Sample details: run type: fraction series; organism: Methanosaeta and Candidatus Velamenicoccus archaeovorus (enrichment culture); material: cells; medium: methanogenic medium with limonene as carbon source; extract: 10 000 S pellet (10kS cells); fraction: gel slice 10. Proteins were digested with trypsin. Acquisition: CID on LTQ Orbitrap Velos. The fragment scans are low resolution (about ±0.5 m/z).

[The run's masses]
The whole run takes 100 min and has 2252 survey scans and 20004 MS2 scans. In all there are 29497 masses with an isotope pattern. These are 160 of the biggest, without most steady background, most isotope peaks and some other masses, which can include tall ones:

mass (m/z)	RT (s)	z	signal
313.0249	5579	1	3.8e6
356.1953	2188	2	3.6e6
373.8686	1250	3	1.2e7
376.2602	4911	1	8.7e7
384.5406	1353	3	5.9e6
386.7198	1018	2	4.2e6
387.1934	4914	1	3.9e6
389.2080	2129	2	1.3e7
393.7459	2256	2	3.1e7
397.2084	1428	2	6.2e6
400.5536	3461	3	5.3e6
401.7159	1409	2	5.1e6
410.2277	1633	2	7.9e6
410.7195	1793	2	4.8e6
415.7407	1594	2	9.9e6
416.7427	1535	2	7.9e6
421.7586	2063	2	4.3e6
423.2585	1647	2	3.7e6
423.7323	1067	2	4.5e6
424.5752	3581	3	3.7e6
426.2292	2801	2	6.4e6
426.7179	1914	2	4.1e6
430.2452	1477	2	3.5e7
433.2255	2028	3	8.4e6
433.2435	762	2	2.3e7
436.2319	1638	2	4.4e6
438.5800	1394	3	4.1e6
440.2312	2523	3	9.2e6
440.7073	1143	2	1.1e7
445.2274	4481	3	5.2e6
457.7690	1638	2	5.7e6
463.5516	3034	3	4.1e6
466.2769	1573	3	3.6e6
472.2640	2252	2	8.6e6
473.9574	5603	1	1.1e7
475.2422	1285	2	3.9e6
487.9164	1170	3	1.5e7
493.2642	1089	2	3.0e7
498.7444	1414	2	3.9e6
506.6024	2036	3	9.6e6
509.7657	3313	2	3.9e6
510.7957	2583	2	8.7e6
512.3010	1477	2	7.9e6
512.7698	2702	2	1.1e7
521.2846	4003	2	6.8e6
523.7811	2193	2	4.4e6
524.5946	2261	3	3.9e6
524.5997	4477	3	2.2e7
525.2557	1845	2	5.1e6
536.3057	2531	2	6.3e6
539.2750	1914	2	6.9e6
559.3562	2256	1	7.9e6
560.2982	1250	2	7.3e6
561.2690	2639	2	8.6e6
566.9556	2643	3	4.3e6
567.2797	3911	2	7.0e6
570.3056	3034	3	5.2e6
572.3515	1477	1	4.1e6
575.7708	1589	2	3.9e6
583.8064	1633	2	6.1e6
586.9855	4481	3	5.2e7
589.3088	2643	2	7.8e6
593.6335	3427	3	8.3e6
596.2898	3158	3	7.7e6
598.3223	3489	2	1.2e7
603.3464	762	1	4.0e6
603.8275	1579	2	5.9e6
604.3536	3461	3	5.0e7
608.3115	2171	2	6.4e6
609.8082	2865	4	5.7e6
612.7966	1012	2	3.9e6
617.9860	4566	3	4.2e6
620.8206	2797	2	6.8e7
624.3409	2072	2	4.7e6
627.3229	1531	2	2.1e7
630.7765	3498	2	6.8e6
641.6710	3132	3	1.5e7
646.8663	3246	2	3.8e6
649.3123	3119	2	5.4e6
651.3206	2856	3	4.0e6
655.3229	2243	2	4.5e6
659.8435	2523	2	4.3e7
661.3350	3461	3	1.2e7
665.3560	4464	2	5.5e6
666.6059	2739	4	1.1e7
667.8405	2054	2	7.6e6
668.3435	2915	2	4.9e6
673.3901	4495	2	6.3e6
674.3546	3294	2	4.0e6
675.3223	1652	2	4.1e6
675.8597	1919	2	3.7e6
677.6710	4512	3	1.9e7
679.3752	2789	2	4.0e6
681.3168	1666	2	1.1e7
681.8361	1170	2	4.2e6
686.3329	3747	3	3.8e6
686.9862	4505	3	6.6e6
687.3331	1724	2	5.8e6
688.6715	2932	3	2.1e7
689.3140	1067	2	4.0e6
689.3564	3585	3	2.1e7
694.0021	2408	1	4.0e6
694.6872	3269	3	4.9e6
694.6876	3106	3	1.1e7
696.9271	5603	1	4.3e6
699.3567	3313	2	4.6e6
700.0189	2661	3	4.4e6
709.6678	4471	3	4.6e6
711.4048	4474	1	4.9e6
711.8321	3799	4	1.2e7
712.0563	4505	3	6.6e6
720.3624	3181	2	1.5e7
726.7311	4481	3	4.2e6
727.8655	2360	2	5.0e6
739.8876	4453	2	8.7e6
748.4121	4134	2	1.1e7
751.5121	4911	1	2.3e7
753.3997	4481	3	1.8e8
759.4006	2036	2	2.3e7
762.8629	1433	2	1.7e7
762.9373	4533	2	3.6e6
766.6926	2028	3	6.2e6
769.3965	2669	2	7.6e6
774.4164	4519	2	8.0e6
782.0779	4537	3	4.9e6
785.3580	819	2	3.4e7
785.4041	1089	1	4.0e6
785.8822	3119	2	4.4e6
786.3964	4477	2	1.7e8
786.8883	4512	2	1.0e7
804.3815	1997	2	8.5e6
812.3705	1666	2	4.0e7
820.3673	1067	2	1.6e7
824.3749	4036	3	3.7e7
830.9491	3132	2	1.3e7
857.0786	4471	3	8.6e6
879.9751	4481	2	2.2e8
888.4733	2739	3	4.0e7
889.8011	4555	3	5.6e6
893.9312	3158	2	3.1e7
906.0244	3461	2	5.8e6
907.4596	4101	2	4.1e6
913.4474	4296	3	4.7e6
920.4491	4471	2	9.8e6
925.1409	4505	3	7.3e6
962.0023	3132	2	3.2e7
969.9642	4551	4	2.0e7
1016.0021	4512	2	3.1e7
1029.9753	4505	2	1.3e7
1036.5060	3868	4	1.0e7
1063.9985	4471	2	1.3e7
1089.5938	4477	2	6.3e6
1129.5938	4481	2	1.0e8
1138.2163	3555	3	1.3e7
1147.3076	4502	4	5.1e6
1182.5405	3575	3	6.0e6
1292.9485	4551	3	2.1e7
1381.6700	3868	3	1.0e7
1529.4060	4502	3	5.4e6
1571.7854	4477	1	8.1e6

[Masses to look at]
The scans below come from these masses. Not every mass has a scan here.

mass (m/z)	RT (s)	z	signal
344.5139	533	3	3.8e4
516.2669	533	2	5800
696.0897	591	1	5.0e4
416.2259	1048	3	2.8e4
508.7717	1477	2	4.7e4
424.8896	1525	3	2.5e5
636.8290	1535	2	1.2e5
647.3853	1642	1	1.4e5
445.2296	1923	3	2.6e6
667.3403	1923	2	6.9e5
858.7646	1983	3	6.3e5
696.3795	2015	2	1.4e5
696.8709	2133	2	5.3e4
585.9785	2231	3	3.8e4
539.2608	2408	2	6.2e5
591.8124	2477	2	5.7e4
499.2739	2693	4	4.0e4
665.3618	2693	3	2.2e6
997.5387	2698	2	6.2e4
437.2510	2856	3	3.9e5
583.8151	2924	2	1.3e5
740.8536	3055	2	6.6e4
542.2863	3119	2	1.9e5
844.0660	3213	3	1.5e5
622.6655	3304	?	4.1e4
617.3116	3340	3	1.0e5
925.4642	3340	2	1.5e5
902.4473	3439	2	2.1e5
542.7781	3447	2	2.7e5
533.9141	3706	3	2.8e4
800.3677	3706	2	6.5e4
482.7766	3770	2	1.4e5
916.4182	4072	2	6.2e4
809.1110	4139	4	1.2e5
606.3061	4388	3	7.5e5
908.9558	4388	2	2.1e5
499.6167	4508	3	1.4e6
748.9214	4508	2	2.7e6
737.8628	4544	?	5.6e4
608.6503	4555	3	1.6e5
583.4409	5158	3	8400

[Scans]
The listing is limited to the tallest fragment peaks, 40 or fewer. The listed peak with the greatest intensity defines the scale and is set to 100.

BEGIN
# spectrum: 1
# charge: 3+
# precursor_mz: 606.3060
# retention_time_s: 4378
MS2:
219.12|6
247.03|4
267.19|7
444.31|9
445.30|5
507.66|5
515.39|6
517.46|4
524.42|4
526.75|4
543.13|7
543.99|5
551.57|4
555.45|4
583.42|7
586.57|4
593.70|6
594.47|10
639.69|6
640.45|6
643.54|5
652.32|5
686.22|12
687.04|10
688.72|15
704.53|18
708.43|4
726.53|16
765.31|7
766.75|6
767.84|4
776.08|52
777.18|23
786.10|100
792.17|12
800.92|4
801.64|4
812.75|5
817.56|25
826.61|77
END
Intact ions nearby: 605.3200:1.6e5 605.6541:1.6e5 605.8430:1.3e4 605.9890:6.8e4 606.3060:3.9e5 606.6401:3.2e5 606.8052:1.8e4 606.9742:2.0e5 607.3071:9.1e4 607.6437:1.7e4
Sequence: DMYEIIKESDKVVTF
Conf.: 0.99
Not ruled out: none
Interpreted peaks: a2 (219.12); b2 (247.03); y2 (267.19); y9^2 (526.75); b9^2 (555.45); y10^2 (583.42); b5 (652.32); y12^2 (704.53); y6 (708.43); b12^2 (726.53); b6 (765.31); b13^2 (776.08); y13^2 (786.10); b14-18^2 (817.56); b14^2 (826.61)

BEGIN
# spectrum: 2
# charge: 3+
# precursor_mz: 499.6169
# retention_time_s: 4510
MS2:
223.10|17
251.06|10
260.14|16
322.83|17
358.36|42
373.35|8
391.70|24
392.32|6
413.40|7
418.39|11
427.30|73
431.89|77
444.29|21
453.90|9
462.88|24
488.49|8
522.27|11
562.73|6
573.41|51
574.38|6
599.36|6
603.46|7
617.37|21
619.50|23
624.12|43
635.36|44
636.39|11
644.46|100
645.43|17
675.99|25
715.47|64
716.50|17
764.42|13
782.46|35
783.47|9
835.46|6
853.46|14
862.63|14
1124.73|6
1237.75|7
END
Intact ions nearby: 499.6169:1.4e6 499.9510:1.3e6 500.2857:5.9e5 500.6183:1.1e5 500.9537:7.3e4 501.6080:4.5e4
Sequence: SYSLALFAAEALLK
Conf.: 0.99
Not ruled out: none
Interpreted peaks: a2 (223.10); b2 (251.06); y2 (260.14); y6^2 (322.83); y7^2 (358.36); y3 (373.35); b7^2 (391.70); b8-18^2 (418.39); b8^2 (427.30); y8^2 (431.89); y4 (444.29); b9-18^2 (453.90); b9^2 (462.88); y9^2 (488.49); b5 (522.27); b11^2 (562.73); y5 (573.41); y5 iso1 (574.38); b6-18 (617.37); b12^2 (619.50); y12^2 (624.12); b6 (635.36); b6 iso1 (636.39); y6 (644.46); y6 iso1 (645.43); b13^2 (675.99); y7 (715.47); y7 iso1 (716.50); b7-18 (764.42); b7 (782.46); b7 iso1 (783.47); b8-18 (835.46); b8 (853.46); y8 (862.63); b11 (1124.73); b12 (1237.75)

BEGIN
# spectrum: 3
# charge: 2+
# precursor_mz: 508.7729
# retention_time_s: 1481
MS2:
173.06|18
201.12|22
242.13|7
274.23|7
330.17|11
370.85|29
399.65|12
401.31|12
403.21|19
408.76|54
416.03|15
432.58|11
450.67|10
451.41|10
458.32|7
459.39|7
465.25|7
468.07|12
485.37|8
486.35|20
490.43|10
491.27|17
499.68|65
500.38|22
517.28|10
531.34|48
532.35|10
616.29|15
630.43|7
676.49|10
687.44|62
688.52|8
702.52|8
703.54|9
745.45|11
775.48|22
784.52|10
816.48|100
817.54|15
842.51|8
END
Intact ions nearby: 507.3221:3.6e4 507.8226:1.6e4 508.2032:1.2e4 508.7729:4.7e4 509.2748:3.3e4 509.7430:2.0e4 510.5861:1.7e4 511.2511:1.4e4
Sequence: SLEGVQEVR
Conf.: 0.99
Not ruled out: none
Interpreted peaks: b2 (201.12); y2 (274.23); b3 (330.17); y3 (403.21); y7^2 (408.76); a5 (458.32); y8^2 (465.25); b5 (486.35); p-18^2 (499.68); y4 (531.34); y4 iso1 (532.35); y5 (630.43); y6 (687.44); y6 iso1 (688.52); y7 (816.48); y7 iso1 (817.54); b8 (842.51)

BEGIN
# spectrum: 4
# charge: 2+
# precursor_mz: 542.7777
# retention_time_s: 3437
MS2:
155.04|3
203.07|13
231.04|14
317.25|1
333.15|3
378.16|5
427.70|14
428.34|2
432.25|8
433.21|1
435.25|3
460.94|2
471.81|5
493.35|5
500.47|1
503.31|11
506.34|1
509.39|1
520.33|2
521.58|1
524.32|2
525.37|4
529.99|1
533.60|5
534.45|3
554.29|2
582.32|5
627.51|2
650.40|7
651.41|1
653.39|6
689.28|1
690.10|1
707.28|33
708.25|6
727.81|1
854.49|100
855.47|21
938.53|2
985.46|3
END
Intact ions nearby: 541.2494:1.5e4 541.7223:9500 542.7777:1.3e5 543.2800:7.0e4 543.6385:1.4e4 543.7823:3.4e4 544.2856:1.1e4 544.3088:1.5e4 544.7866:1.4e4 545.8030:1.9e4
Sequence: VMFGFAN[Deamidated]GIK
Conf.: 0.98
Not ruled out: none
Interpreted peaks: a2 (203.07); b2 (231.04); y3 (317.25); b3 (378.16); y8^2 (427.70); y4 (432.25); y4 iso1 (433.21); b4 (435.25); y9^2 (493.35); y5 (503.31); b5 (582.32); y6 (650.40); y6 iso1 (651.41); b6 (653.39); y7 (707.28); y7 iso1 (708.25); y8 (854.49); y8 iso1 (855.47); b9 (938.53); y9 (985.46)

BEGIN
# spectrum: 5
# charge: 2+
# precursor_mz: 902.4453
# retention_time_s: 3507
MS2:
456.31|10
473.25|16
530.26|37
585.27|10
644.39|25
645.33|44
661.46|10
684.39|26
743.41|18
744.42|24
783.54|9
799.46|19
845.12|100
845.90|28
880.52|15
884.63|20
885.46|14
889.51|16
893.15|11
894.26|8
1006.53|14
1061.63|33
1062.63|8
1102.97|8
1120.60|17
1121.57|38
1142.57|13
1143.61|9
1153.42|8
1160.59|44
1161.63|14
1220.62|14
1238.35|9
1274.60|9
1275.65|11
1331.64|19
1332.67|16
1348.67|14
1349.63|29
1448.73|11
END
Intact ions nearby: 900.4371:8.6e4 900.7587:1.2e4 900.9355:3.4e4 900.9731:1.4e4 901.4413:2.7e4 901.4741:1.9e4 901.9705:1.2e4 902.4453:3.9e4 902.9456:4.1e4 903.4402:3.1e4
Sequence: DAGLVEVDVYVNGPGSGR
Conf.: 0.99
Not ruled out: none
Interpreted peaks: b5 (456.31); y5 (473.25); y6 (530.26); b6 (585.27); y7 (644.39); b7 (684.39); y8 (743.41); b8 (799.46); y17^2 (845.12); b9-18 (880.52); y9-17 (889.51); b10 (1061.63); b10 iso1 (1062.63); y11 (1120.60); b11-18 (1142.57); b11-18 iso1 (1143.61); b11 (1160.59); b11 iso1 (1161.63); b12 (1274.60); b13 (1331.64); b13 iso1 (1332.67); y13 (1348.67)

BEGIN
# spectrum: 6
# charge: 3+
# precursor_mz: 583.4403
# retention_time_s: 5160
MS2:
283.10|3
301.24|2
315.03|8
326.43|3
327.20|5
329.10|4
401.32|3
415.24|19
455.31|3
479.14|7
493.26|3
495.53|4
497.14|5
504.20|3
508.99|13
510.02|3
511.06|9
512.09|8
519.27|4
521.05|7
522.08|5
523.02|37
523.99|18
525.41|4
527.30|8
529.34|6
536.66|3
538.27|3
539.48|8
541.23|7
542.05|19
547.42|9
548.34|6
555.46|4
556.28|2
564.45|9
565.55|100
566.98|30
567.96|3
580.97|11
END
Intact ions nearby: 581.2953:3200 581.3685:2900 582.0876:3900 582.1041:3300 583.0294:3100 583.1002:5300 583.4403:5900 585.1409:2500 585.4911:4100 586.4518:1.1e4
Sequence: unassigned

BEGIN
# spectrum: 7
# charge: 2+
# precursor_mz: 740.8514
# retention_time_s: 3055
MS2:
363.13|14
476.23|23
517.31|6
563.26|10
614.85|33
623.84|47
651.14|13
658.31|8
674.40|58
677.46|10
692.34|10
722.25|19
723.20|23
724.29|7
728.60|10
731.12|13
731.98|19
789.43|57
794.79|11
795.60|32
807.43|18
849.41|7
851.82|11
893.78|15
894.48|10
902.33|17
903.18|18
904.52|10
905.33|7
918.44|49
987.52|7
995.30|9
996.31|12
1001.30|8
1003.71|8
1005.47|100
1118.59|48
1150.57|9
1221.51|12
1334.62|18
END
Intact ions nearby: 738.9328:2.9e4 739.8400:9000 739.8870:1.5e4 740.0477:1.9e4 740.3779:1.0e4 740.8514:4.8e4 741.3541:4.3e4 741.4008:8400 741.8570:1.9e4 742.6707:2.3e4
Sequence: SFQLSEDPDMALK
Conf.: 0.99
Not ruled out: none
Interpreted peaks: b3 (363.13); b4 (476.23); b5 (563.26); y11-18^2 (614.85); y11^2 (623.84); y6 (674.40); b6 (692.34); p-18^2 (731.98); y7 (789.43); b7 (807.43); b8 (904.52); b8 iso1 (905.33); y8 (918.44); y9-18 (987.52); b9-18 (1001.30); y9 (1005.47); y10 (1118.59); b10 (1150.57); b11 (1221.51); b12 (1334.62)

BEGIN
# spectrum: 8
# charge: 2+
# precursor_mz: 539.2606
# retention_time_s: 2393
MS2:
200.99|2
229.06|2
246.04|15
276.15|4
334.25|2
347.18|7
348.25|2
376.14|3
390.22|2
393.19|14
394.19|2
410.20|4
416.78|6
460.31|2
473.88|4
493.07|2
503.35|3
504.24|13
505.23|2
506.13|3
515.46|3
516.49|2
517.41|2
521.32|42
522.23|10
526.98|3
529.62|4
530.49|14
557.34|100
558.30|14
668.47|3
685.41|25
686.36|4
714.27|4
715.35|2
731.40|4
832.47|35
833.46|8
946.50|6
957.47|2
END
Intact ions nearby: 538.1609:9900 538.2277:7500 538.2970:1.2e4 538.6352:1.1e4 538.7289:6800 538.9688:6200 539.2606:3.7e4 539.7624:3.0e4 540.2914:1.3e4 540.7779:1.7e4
Sequence: MNFQPLGDR
Conf.: 0.99
Not ruled out: none
Interpreted peaks: b2-17 (229.06); b2 (246.04); y3 (347.18); b3-17 (376.14); b3 (393.19); b3 iso1 (394.19); y7^2 (416.78); y4 (460.31); y8^2 (473.88); b4-18 (503.35); b4-17 (504.24); b4-17 iso1 (505.23); b4 (521.32); b4 iso1 (522.23); p-18^2 (530.49); y5 (557.34); y5 iso1 (558.30); y6 (685.41); y6 iso1 (686.36); b6-17 (714.27); b6-17 iso1 (715.35); b6 (731.40); y7 (832.47); y7 iso1 (833.46); y8 (946.50)

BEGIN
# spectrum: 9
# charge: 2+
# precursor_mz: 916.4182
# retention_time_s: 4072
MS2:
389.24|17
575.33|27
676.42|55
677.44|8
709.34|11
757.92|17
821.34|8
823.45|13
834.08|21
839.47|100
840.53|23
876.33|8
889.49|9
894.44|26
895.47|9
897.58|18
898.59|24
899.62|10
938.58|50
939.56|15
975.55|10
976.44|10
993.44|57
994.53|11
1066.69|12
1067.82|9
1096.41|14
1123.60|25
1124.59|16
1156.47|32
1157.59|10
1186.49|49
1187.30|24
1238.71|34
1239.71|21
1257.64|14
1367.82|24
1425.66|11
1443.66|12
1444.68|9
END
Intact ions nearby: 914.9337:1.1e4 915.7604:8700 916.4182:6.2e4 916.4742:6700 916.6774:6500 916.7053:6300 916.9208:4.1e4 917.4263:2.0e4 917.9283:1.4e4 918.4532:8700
Sequence: ADMFEDGQVYTWTLR
Conf.: 0.99
Not ruled out: none
Interpreted peaks: y3 (389.24); y4 (575.33); y5 (676.42); y5 iso1 (677.44); b6 (709.34); y12^2 (757.92); y13^2 (823.45); y6 (839.47); y6 iso1 (840.53); b8-18 (876.33); b8 (894.44); b8 iso1 (895.47); y7 (938.58); y7 iso1 (939.56); b9-17 (976.44); b9 (993.44); b9 iso1 (994.53); y8 (1066.69); y8 iso1 (1067.82); y9 (1123.60); y9 iso1 (1124.59); b10 (1156.47); b10 iso1 (1157.59); y10 (1238.71); y10 iso1 (1239.71); b11 (1257.64); y11 (1367.82); b12-18 (1425.66); b12 (1443.66); b12 iso1 (1444.68)

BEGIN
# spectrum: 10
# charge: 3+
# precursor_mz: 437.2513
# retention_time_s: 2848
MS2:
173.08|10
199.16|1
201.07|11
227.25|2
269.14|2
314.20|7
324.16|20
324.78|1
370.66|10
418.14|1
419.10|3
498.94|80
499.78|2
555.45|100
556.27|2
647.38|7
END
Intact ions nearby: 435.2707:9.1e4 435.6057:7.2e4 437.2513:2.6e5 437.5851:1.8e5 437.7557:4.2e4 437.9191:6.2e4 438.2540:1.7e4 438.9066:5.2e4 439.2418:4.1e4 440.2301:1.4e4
Sequence: SIIPQFHLQAR
Conf.: 0.60
Not ruled out: none
Interpreted peaks: a2 (173.08); b2 (201.07); b3 (314.20); y9^3 (370.66); y8^2 (498.94); y9^2 (555.45)

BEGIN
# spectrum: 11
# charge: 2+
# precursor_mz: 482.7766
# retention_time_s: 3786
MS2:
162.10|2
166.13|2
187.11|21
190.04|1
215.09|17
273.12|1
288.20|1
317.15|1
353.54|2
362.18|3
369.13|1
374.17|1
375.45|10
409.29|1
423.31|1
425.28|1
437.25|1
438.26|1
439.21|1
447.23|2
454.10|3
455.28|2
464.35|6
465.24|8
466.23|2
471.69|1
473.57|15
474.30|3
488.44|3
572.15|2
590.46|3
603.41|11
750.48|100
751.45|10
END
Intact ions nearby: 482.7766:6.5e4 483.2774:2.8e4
Sequence: TLFDLSLR
Conf.: 0.99
Not ruled out: none
Interpreted peaks: a2 (187.11); b2 (215.09); b3 (362.18); y3 (375.45); p-18^2 (473.57); y4 (488.44); b5 (590.46); y5 (603.41); y6 (750.48); y6 iso1 (751.45)

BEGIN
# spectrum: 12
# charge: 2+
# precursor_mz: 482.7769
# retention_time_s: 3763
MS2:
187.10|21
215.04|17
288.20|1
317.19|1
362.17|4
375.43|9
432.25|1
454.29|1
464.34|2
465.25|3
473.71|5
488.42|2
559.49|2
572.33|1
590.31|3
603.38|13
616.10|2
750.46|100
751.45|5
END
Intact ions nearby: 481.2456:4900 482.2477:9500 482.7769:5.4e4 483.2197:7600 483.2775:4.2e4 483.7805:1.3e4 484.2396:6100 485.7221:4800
The same precursor as scan 11 and at about the same time. The peaks in common include that scan's b2, b3, b5, y3, y4, y5 and y6.
Sequence: TLFDLSLR
Conf.: 0.99
Not ruled out: none
Interpreted peaks: a2 (187.10); b2 (215.04); y2 (288.20); b3 (362.17); y3 (375.43); p-18^2 (473.71); y4 (488.42); b5-18 (572.33); b5 (590.31); y5 (603.38); y6 (750.46); y6 iso1 (751.45)

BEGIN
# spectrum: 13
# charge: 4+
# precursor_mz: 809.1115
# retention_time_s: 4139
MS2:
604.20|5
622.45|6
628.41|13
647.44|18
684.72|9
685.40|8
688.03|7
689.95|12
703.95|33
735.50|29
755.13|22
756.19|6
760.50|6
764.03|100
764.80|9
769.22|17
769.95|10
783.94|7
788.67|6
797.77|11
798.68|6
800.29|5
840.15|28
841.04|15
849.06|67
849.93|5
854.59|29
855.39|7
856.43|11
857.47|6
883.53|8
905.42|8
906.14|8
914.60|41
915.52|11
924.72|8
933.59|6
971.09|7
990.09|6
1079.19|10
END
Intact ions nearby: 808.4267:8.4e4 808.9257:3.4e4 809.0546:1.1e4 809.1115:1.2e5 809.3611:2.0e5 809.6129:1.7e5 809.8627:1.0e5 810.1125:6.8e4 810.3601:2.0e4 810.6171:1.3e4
Sequence: no reliable match

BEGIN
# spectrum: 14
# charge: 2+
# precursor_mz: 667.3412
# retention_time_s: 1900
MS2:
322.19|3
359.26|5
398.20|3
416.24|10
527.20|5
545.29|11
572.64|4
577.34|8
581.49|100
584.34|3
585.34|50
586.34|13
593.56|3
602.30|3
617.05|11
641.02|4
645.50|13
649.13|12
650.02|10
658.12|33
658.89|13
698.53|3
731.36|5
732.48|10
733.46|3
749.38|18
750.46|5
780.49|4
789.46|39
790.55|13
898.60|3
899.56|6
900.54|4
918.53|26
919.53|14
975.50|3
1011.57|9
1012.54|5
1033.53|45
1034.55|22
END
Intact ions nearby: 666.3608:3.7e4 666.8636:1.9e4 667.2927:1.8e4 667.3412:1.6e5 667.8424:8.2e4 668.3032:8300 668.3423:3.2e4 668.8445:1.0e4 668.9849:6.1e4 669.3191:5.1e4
Sequence: TAKDEGFPEIAR
Conf.: 0.99
Not ruled out: none
Interpreted peaks: y3 (359.26); b4-18 (398.20); b4 (416.24); b5-18 (527.20); b5 (545.29); y10^2 (581.49); b6-18 (584.34); y5 (585.34); y5 iso1 (586.34); b6 (602.30); y11^2 (617.05); p-18^2 (658.12); b7-18 (731.36); y6 (732.48); y6 iso1 (733.46); b7 (749.38); b7 iso1 (750.46); y7 (789.46); y7 iso1 (790.55); y8 (918.53); y8 iso1 (919.53); b9 (975.50); y9 (1033.53); y9 iso1 (1034.55)

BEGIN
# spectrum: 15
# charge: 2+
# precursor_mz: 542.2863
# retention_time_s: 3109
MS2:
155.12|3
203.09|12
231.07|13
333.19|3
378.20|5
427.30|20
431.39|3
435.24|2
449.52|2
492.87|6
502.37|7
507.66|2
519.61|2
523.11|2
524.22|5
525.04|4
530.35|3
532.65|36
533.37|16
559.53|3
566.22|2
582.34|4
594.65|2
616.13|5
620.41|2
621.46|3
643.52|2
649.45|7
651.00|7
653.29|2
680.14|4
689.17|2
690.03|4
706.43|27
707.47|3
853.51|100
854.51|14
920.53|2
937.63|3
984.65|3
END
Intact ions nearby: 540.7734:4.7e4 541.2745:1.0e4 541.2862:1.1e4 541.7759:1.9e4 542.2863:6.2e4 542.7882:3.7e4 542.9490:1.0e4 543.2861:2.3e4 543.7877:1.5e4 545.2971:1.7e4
Compared with scan 4, the neutral mass is about 0.98 Da lighter. Shared peaks include scan 4's b2, b3, b4, b5, b6, y8^2 and y9^2.
Sequence: VMFGFANGIK
Conf.: 0.99
Not ruled out: none
Interpreted peaks: a2 (203.09); b2 (231.07); b3 (378.20); y8^2 (427.30); y4 (431.39); b4 (435.24); y9^2 (492.87); y5 (502.37); p-18^2 (533.37); b5 (582.34); y6 (649.45); b6 (653.29); y7 (706.43); y7 iso1 (707.47); y8 (853.51); y8 iso1 (854.51); b9-17 (920.53); b9 (937.63); y9 (984.65)

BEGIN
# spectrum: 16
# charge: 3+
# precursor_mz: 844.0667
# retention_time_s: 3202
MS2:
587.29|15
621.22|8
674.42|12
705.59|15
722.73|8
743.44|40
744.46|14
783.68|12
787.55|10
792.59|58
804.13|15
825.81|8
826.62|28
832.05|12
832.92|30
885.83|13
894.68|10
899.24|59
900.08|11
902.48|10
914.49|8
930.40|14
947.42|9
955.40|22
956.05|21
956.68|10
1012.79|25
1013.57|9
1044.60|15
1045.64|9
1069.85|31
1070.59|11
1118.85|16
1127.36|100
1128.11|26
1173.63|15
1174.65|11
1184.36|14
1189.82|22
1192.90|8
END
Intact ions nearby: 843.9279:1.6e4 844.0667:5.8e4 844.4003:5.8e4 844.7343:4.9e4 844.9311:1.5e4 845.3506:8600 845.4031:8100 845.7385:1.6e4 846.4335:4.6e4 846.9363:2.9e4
Sequence: YNDNNLNVSSHVESLTGVYGGYK
Conf.: 0.99
Not ruled out: none
Interpreted peaks: y5 (587.29); b5 (621.22); y13^2 (705.59); y7 (743.44); y7 iso1 (744.46); b14^2 (787.55); y15^2 (792.59); b16^2 (894.68); y17^2 (899.24); b8-17 (930.40); b8 (947.42); y18^2 (955.40); y19^2 (1012.79); y10 (1044.60); y10 iso1 (1045.64); y20^2 (1069.85); y21^2 (1127.36); y11 (1173.63); y11 iso1 (1174.65); b22^2 (1192.90)

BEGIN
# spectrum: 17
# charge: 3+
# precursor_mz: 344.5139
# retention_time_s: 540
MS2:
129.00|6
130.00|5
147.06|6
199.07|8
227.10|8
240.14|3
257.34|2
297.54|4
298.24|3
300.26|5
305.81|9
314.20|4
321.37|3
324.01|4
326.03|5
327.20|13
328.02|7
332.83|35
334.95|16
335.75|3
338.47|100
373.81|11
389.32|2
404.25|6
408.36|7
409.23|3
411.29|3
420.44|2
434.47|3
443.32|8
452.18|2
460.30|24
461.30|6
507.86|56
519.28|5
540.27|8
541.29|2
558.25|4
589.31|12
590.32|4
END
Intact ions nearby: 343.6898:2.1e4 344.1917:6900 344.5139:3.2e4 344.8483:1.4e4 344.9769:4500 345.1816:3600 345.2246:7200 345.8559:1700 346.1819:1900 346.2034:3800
Sequence: QKQQDAWK
Conf.: 0.99
Not ruled out: none
Interpreted peaks: y1 (147.06); b2-17 (240.14); b5-18^2 (305.81); y2 (332.83); p-18^3 (338.47); y3 (404.25); y7^2 (452.18); y4 (519.28)

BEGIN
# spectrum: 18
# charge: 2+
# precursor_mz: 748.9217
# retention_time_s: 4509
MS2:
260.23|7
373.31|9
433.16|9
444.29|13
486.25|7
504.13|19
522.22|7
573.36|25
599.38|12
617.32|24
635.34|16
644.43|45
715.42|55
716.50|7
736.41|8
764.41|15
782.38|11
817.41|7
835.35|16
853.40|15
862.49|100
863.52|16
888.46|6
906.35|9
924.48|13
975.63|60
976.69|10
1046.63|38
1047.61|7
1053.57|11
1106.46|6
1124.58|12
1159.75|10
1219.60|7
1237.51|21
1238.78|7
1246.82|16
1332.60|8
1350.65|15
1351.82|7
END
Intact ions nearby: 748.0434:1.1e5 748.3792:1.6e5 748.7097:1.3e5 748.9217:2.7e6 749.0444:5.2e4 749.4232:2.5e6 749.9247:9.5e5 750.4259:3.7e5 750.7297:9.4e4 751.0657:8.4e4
Same neutral mass as scan 2, at another charge and at about the same time. Shared peaks include scan 2's b12, y2, y3, y4, y5, y6, y7 and y8.
Sequence: SYSLALFAAEALLK
Conf.: 0.99
Not ruled out: none
Interpreted peaks: y2 (260.23); y3 (373.31); b4-18 (433.16); y4 (444.29); b5-18 (504.13); b5 (522.22); y5 (573.36); b6-18 (617.32); b6 (635.34); y6 (644.43); y7 (715.42); y7 iso1 (716.50); b7-18 (764.41); b7 (782.38); b8-18 (835.35); b8 (853.40); y8 (862.49); y8 iso1 (863.52); b9 (924.48); y9 (975.63); y9 iso1 (976.69); y10 (1046.63); y10 iso1 (1047.61); b10 (1053.57); b11-18 (1106.46); b11 (1124.58); y11 (1159.75); b12-18 (1219.60); b12 (1237.51); y12 (1246.82); b13-18 (1332.60); b13 (1350.65); b13 iso1 (1351.82)

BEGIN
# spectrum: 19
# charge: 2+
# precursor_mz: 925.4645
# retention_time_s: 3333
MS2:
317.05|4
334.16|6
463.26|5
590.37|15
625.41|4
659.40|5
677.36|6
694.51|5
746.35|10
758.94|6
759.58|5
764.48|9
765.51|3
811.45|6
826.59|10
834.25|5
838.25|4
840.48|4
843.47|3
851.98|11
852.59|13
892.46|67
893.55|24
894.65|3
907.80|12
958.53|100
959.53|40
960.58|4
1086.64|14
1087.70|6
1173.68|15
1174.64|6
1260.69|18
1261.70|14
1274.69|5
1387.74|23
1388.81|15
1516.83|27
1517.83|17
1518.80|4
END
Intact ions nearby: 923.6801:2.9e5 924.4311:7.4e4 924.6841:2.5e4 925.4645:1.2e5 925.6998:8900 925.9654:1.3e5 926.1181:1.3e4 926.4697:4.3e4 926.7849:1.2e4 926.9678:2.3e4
Sequence: VVYDISSKPPSTIEWE
Conf.: 0.99
Not ruled out: none
Interpreted peaks: y2 (334.16); y3 (463.26); b5 (590.37); b13^2 (694.51); y6-18 or b7-18 (746.35); b14^2 (758.94); b7 or y6 (764.48); y14^2 (826.59); y7-18 (843.47); b15^2 (851.98); b8 (892.46); b8 iso1 (893.55); y8 (958.53); y8 iso1 (959.53); y9 or b10 (1086.64); b11 or y10 (1173.68); y11 (1260.69); y11 iso1 (1261.70); b12 (1274.69); b13 (1387.74); b13 iso1 (1388.81); b14 (1516.83); b14 iso1 (1517.83)

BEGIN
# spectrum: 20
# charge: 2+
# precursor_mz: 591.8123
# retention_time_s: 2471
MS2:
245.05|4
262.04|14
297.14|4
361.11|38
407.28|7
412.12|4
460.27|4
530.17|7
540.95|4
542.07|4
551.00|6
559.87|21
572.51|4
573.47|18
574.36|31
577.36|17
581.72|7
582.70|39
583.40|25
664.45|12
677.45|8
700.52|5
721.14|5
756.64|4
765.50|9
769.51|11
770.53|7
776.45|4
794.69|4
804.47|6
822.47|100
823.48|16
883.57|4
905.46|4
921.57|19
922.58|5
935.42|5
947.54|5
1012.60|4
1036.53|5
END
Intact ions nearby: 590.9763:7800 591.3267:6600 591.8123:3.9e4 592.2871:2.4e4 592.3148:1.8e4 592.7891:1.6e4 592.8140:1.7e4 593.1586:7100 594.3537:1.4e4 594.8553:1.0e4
Sequence: M[Oxidation]NVGTSGLFLK
Conf.: 0.99
Not ruled out: none
Interpreted peaks: b2-17 (245.05); b2 (262.04); b3 (361.11); y3 (407.28); y5 (577.36); p-18^2 (582.70); y6 (664.45); y7 (765.50); b8 (776.45); y8-18 (804.47); y8 (822.47); y8 iso1 (823.48); b9-18 (905.46); y9 (921.57); y9 iso1 (922.58); b10 (1036.53)

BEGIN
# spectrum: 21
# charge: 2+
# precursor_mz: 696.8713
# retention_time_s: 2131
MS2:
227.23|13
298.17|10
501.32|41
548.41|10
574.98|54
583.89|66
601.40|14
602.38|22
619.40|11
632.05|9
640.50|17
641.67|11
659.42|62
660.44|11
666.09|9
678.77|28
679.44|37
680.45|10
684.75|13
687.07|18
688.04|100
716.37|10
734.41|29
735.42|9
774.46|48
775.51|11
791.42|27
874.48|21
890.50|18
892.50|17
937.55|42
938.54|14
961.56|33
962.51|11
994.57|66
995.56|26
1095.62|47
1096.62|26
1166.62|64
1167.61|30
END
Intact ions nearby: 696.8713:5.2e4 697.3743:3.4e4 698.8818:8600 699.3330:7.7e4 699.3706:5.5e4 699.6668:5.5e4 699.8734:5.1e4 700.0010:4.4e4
Sequence: ILATGYN[Deamidated]GTPSGIK
Conf.: 0.99
Not ruled out: none
Interpreted peaks: b2 (227.23); b3 (298.17); y5 (501.32); y11^2 (548.41); y12^2 (583.89); b6-18 (601.40); y6 (602.38); b6 (619.40); y13^2 (640.50); y7 (659.42); y7 iso1 (660.44); p-18^2 (688.04); b7-18 (716.37); b7 (734.41); b7 iso1 (735.42); y8 (774.46); y8 iso1 (775.51); b8 (791.42); b9-18 (874.48); b9 (892.50); y9 (937.55); y9 iso1 (938.54); y10 (994.57); y10 iso1 (995.56); y11 (1095.62); y11 iso1 (1096.62); y12 (1166.62); y12 iso1 (1167.61)

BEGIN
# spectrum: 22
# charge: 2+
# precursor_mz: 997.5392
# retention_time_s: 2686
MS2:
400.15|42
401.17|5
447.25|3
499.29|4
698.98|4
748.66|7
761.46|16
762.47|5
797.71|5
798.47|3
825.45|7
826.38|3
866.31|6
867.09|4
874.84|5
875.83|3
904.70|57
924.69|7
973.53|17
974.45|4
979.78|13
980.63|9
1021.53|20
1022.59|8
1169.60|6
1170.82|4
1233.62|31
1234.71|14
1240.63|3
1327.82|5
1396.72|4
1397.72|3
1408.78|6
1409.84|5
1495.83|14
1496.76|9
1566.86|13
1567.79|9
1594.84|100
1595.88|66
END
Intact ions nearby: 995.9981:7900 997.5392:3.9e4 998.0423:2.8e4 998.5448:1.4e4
Sequence: GEGRPAVSAPVPDYVVPGVK
Conf.: 0.99
Not ruled out: none
Interpreted peaks: b4 or y4 (400.15); y5 (499.29); b14^2 (698.98); y7 (761.46); y7 iso1 (762.47); b9 (825.45); b9 iso1 (826.38); y18^2 (904.70); y9 (973.53); y9 iso1 (974.45); b11 (1021.53); b11 iso1 (1022.59); y11 (1169.60); b13 (1233.62); b13 iso1 (1234.71); y12 (1240.63); y13 (1327.82); b14 (1396.72); b14 iso1 (1397.72); y14-18 (1408.78); b15 (1495.83); b15 iso1 (1496.76); a16 (1566.86); y16 (1594.84); y16 iso1 (1595.88)

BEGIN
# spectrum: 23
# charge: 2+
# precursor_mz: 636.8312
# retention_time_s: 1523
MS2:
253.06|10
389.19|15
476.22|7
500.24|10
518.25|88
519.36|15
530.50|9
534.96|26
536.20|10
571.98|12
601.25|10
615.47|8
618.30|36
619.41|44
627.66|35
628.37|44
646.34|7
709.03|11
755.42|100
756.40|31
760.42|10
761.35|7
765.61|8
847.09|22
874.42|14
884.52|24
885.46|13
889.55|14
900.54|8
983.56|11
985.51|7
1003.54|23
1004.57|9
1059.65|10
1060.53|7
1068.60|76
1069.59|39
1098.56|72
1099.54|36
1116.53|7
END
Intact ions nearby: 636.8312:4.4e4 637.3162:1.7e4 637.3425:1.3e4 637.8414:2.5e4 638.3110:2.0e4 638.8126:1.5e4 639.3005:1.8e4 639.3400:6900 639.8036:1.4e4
Sequence: IRELQDEVDR
Conf.: 0.99
Not ruled out: none
Interpreted peaks: b2-17 (253.06); y3 (389.19); y4-18 (500.24); y4 (518.25); y4 iso1 (519.36); p-18^2 (627.66); b6 (755.42); b6 iso1 (756.40); y7 (874.42); b7 (884.52); b7 iso1 (885.46); b8 (983.56); y8-18 (985.51); y8 (1003.54); y8 iso1 (1004.57); b9 (1098.56); b9 iso1 (1099.54)

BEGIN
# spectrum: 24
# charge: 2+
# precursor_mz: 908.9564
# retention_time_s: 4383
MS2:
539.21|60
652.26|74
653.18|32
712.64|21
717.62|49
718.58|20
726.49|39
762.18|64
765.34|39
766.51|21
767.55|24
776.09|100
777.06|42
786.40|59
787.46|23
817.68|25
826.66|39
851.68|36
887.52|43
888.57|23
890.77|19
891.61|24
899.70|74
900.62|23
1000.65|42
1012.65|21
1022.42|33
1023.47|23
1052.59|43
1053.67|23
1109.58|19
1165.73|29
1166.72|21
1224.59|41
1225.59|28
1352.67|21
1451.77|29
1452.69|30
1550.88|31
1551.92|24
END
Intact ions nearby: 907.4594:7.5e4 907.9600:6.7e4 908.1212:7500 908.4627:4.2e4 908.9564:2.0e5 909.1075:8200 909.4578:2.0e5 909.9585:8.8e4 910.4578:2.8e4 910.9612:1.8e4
The same neutral mass as scan 1, in a different charge state and at about the same time. The peaks in common include scan 1's b5, b6, b12^2, b13^2, b14^2 and y13^2.
Sequence: DMYEIIKESDKVVTF
Conf.: 0.99
Not ruled out: none
Interpreted peaks: b4 (539.21); b5 (652.26); b5 iso1 (653.18); b12^2 (726.49); b6 (765.34); b6 iso1 (766.51); b13^2 (776.09); y13^2 (786.40); b14^2 (826.66); y14^2 (851.68); p-18^2 (899.70); b8 (1022.42); b8 iso1 (1023.47); y9 (1052.59); y9 iso1 (1053.67); b9 (1109.58); y10 (1165.73); y10 iso1 (1166.72); b10 (1224.59); b10 iso1 (1225.59); b11 (1352.67); b12 (1451.77); b12 iso1 (1452.69); b13 (1550.88); b13 iso1 (1551.92)

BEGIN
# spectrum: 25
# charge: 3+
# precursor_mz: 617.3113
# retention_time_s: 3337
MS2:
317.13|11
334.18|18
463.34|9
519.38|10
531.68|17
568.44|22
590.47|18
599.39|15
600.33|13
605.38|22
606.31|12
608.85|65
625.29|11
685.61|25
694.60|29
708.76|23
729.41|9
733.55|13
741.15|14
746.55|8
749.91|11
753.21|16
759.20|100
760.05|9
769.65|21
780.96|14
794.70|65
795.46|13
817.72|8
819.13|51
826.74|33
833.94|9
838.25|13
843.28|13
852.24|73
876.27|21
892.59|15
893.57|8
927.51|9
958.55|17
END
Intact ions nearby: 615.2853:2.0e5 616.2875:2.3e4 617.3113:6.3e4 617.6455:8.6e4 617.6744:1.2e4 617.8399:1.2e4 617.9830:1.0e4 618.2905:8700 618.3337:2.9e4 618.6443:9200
Same neutral mass as scan 19, at another charge and at about the same time. Shared peaks include scan 19's b8, b13^2, b14^2, b15^2, y2, y3, y8 and y14^2.
Sequence: VVYDISSKPPSTIEWE
Conf.: 0.90
Not ruled out: none
Interpreted peaks: y2 (334.18); y3 (463.34); b5 (590.47); b13-18^2 (685.61); b13^2 (694.60); b7-18 or y6-18 (746.55); b14^2 (759.20); y14^2 (826.74); b15^2 (852.24); y15^2 (876.27); b8 (892.59); b8 iso1 (893.57); y8 (958.55)

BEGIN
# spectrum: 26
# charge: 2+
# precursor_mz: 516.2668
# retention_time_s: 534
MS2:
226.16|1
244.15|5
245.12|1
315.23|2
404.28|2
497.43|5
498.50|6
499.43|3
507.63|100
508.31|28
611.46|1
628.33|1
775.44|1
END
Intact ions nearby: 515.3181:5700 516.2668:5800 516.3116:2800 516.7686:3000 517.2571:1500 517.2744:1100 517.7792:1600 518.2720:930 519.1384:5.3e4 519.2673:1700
Sequence: QKQQDAWK
Conf.: 0.90
Not ruled out: none
Interpreted peaks: y3 (404.28); p-18^2 (507.63); b5 (628.33)

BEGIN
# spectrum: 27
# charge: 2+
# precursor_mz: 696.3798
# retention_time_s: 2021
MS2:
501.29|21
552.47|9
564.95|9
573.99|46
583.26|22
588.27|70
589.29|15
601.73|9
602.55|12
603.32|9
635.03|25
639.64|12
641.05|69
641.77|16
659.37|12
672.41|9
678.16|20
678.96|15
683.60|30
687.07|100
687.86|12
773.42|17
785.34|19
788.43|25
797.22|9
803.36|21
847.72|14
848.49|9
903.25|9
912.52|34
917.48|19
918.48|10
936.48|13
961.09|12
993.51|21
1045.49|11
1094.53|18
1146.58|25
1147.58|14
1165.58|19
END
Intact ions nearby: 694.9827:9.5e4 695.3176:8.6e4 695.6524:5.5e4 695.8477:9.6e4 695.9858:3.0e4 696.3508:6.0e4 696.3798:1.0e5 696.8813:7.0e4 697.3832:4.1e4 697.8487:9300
Sequence: ILATGYNGTPSGIK
Conf.: 0.99
Not ruled out: none
Interpreted peaks: y5 (501.29); y12^2 (583.26); y7 (659.37); p-18^2 (687.07); y8 (773.42); y9 (936.48); y10 (993.51); y11 (1094.53); y12 (1165.58)

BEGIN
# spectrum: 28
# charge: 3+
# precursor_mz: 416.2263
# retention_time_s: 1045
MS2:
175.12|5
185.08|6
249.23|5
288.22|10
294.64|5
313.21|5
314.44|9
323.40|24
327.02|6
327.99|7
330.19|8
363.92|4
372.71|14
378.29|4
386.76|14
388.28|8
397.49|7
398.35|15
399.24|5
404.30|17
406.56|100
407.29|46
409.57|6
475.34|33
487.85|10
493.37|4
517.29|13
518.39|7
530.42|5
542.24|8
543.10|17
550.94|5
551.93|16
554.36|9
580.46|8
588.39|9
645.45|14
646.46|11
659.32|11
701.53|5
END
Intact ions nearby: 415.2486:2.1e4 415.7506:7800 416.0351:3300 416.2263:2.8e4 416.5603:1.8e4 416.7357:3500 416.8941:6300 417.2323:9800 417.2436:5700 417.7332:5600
Sequence: SGQKEELSLQK
Conf.: 0.99
Not ruled out: none
Interpreted peaks: y5^2 (294.64); b6^2 (330.19); b7^2 (386.76); y3 (388.28); y4 (475.34); y8^2 (487.85); b5 (530.42); b10^2 (550.94); y9^2 (551.93); y10^2 (580.46); y5 (588.39); b6 (659.32)

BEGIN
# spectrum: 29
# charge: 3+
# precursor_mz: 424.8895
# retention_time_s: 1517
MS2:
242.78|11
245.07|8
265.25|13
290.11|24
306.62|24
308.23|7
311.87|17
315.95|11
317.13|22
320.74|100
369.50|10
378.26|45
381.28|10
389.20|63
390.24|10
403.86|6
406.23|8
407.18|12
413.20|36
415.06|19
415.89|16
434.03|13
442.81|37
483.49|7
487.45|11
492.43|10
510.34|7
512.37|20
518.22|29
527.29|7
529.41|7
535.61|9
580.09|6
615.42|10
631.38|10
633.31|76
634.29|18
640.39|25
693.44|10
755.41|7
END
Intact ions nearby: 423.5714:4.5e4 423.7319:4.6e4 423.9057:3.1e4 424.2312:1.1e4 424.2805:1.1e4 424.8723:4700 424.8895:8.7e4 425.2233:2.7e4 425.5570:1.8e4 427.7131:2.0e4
The same neutral mass as scan 23, in a different charge state and at about the same time. Shared peaks include scan 23's b6, y3 and y4.
Sequence: IRELQDEVDR
Conf.: 0.99
Not ruled out: none
Interpreted peaks: y2 (290.11); y5-18^2 (308.23); b5-18^2 (311.87); y5^2 (317.13); b5^2 (320.74); b6^2 (378.26); y6^2 or b3-18 (381.28); y3 (389.20); y3 iso1 (390.24); b7^2 (442.81); b8-18^2 (483.49); b8^2 (492.43); b4 (512.37); y4 (518.22); y5 (633.31); y5 iso1 (634.29); b5 (640.39); b6 (755.41)

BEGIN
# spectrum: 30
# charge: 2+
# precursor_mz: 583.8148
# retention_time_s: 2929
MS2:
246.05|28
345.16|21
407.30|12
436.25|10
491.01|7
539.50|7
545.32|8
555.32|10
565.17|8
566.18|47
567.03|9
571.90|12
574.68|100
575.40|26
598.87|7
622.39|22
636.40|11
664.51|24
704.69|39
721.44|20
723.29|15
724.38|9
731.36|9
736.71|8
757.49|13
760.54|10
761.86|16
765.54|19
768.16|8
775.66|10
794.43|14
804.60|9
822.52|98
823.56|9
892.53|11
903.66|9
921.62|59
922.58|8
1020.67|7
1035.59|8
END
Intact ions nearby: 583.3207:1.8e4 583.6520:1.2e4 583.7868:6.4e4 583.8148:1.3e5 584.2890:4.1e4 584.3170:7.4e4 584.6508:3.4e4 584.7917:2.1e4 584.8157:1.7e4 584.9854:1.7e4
Against scan 20, the neutral mass is about 16.00 Da lighter. Shared peaks include that scan's y3, y6, y7, y8 and y9. Shifted by that mass: scan 20's b2 to 246.05, b3 to 345.16, b8 to 760.54, b10 to 1020.67.
Sequence: MNVGTSGLFLK
Conf.: 0.99
Not ruled out: none
Interpreted peaks: b2 (246.05); b3 (345.16); y3 (407.30); p-18^2 (574.68); y6 (664.51); b8 (760.54); y7 (765.54); y8-18 (804.60); y8 (822.52); y8 iso1 (823.56); y9-18 (903.66); y9 (921.62); y9 iso1 (922.58); b10 (1020.67); y10 (1035.59)

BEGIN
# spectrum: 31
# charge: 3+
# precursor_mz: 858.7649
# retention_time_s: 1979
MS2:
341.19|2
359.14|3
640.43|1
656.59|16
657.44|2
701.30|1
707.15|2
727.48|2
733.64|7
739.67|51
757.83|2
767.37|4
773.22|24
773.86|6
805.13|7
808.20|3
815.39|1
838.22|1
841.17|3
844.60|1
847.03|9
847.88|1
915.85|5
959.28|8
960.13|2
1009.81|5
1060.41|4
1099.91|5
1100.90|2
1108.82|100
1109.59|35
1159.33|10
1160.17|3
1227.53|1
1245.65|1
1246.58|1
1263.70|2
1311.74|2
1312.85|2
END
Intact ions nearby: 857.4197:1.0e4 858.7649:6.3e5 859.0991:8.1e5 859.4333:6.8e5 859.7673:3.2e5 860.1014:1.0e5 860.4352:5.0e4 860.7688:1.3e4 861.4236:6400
Sequence: SGLTPTTSNTTTTPPGSASFGNPRPK
Conf.: 0.90
Not ruled out: none
Interpreted peaks: b4 (359.14); y13^2 (656.59); y22^3 (739.67); y23^3 (773.22); y16^2 (808.20); b9-18 (841.17); y18^2 (915.85); y19^2 (959.28); y20^2 (1009.81); y10 (1060.41); y22^2 (1108.82); y23^2 (1159.33)

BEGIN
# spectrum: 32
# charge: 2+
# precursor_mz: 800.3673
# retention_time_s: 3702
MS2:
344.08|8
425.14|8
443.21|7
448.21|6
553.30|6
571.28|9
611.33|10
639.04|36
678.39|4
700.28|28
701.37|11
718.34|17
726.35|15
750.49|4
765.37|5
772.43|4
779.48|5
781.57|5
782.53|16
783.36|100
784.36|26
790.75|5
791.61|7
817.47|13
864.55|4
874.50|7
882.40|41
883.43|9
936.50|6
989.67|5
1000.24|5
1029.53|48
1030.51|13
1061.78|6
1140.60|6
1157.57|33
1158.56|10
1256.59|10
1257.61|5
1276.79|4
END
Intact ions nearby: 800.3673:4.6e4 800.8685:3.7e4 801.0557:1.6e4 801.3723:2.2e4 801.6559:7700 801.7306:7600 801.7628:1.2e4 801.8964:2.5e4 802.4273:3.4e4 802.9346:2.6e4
Sequence: EDVVQFVGDYTDGR
Conf.: 0.99
Not ruled out: none
Interpreted peaks: b3 (344.08); b4-18 (425.14); b4 (443.21); y4 (448.21); b5-18 (553.30); b5 (571.28); y5 (611.33); y12^2 (678.39); b6-18 (700.28); b6 (718.34); y6 (726.35); y7-18 (765.37); y7 (783.36); y7 iso1 (784.36); p-18^2 (791.61); b7 (817.47); y8-18 (864.55); b8 (874.50); y8 (882.40); y8 iso1 (883.43); b9 (989.67); y9 (1029.53); y9 iso1 (1030.51); y10-17 (1140.60); y10 (1157.57); y10 iso1 (1158.56); y11 (1256.59); y11 iso1 (1257.61)

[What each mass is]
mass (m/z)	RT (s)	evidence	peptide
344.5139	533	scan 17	QKQQDAWK
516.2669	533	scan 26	QKQQDAWK
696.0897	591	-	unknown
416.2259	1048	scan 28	SGQKEELSLQK
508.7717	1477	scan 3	SLEGVQEVR
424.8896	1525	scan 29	IRELQDEVDR
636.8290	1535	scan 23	IRELQDEVDR
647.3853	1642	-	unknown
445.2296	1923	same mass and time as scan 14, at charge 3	TAKDEGFPEIAR
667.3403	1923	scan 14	TAKDEGFPEIAR
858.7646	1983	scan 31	SGLTPTTSNTTTTPPGSASFGNPRPK
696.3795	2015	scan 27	ILATGYNGTPSGIK
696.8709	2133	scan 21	ILATGYN[Deamidated]GTPSGIK
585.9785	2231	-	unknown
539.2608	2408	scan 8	MNFQPLGDR
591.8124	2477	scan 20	M[Oxidation]NVGTSGLFLK
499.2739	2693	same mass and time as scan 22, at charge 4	GEGRPAVSAPVPDYVVPGVK
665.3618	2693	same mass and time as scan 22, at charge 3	GEGRPAVSAPVPDYVVPGVK
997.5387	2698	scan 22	GEGRPAVSAPVPDYVVPGVK
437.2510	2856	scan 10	SIIPQFHLQAR (uncertain)
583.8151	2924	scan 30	MNVGTSGLFLK
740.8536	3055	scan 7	SFQLSEDPDMALK
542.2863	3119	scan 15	VMFGFANGIK
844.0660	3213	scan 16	YNDNNLNVSSHVESLTGVYGGYK
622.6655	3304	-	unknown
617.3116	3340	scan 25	VVYDISSKPPSTIEWE
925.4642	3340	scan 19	VVYDISSKPPSTIEWE
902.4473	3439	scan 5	DAGLVEVDVYVNGPGSGR
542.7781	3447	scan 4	VMFGFAN[Deamidated]GIK
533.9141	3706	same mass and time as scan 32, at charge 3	EDVVQFVGDYTDGR
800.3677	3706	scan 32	EDVVQFVGDYTDGR
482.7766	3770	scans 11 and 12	TLFDLSLR
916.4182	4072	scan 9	ADMFEDGQVYTWTLR
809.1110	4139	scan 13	unknown
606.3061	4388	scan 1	DMYEIIKESDKVVTF
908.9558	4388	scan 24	DMYEIIKESDKVVTF
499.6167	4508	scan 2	SYSLALFAAEALLK
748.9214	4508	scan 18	SYSLALFAAEALLK
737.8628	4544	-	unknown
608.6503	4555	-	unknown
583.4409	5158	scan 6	unknown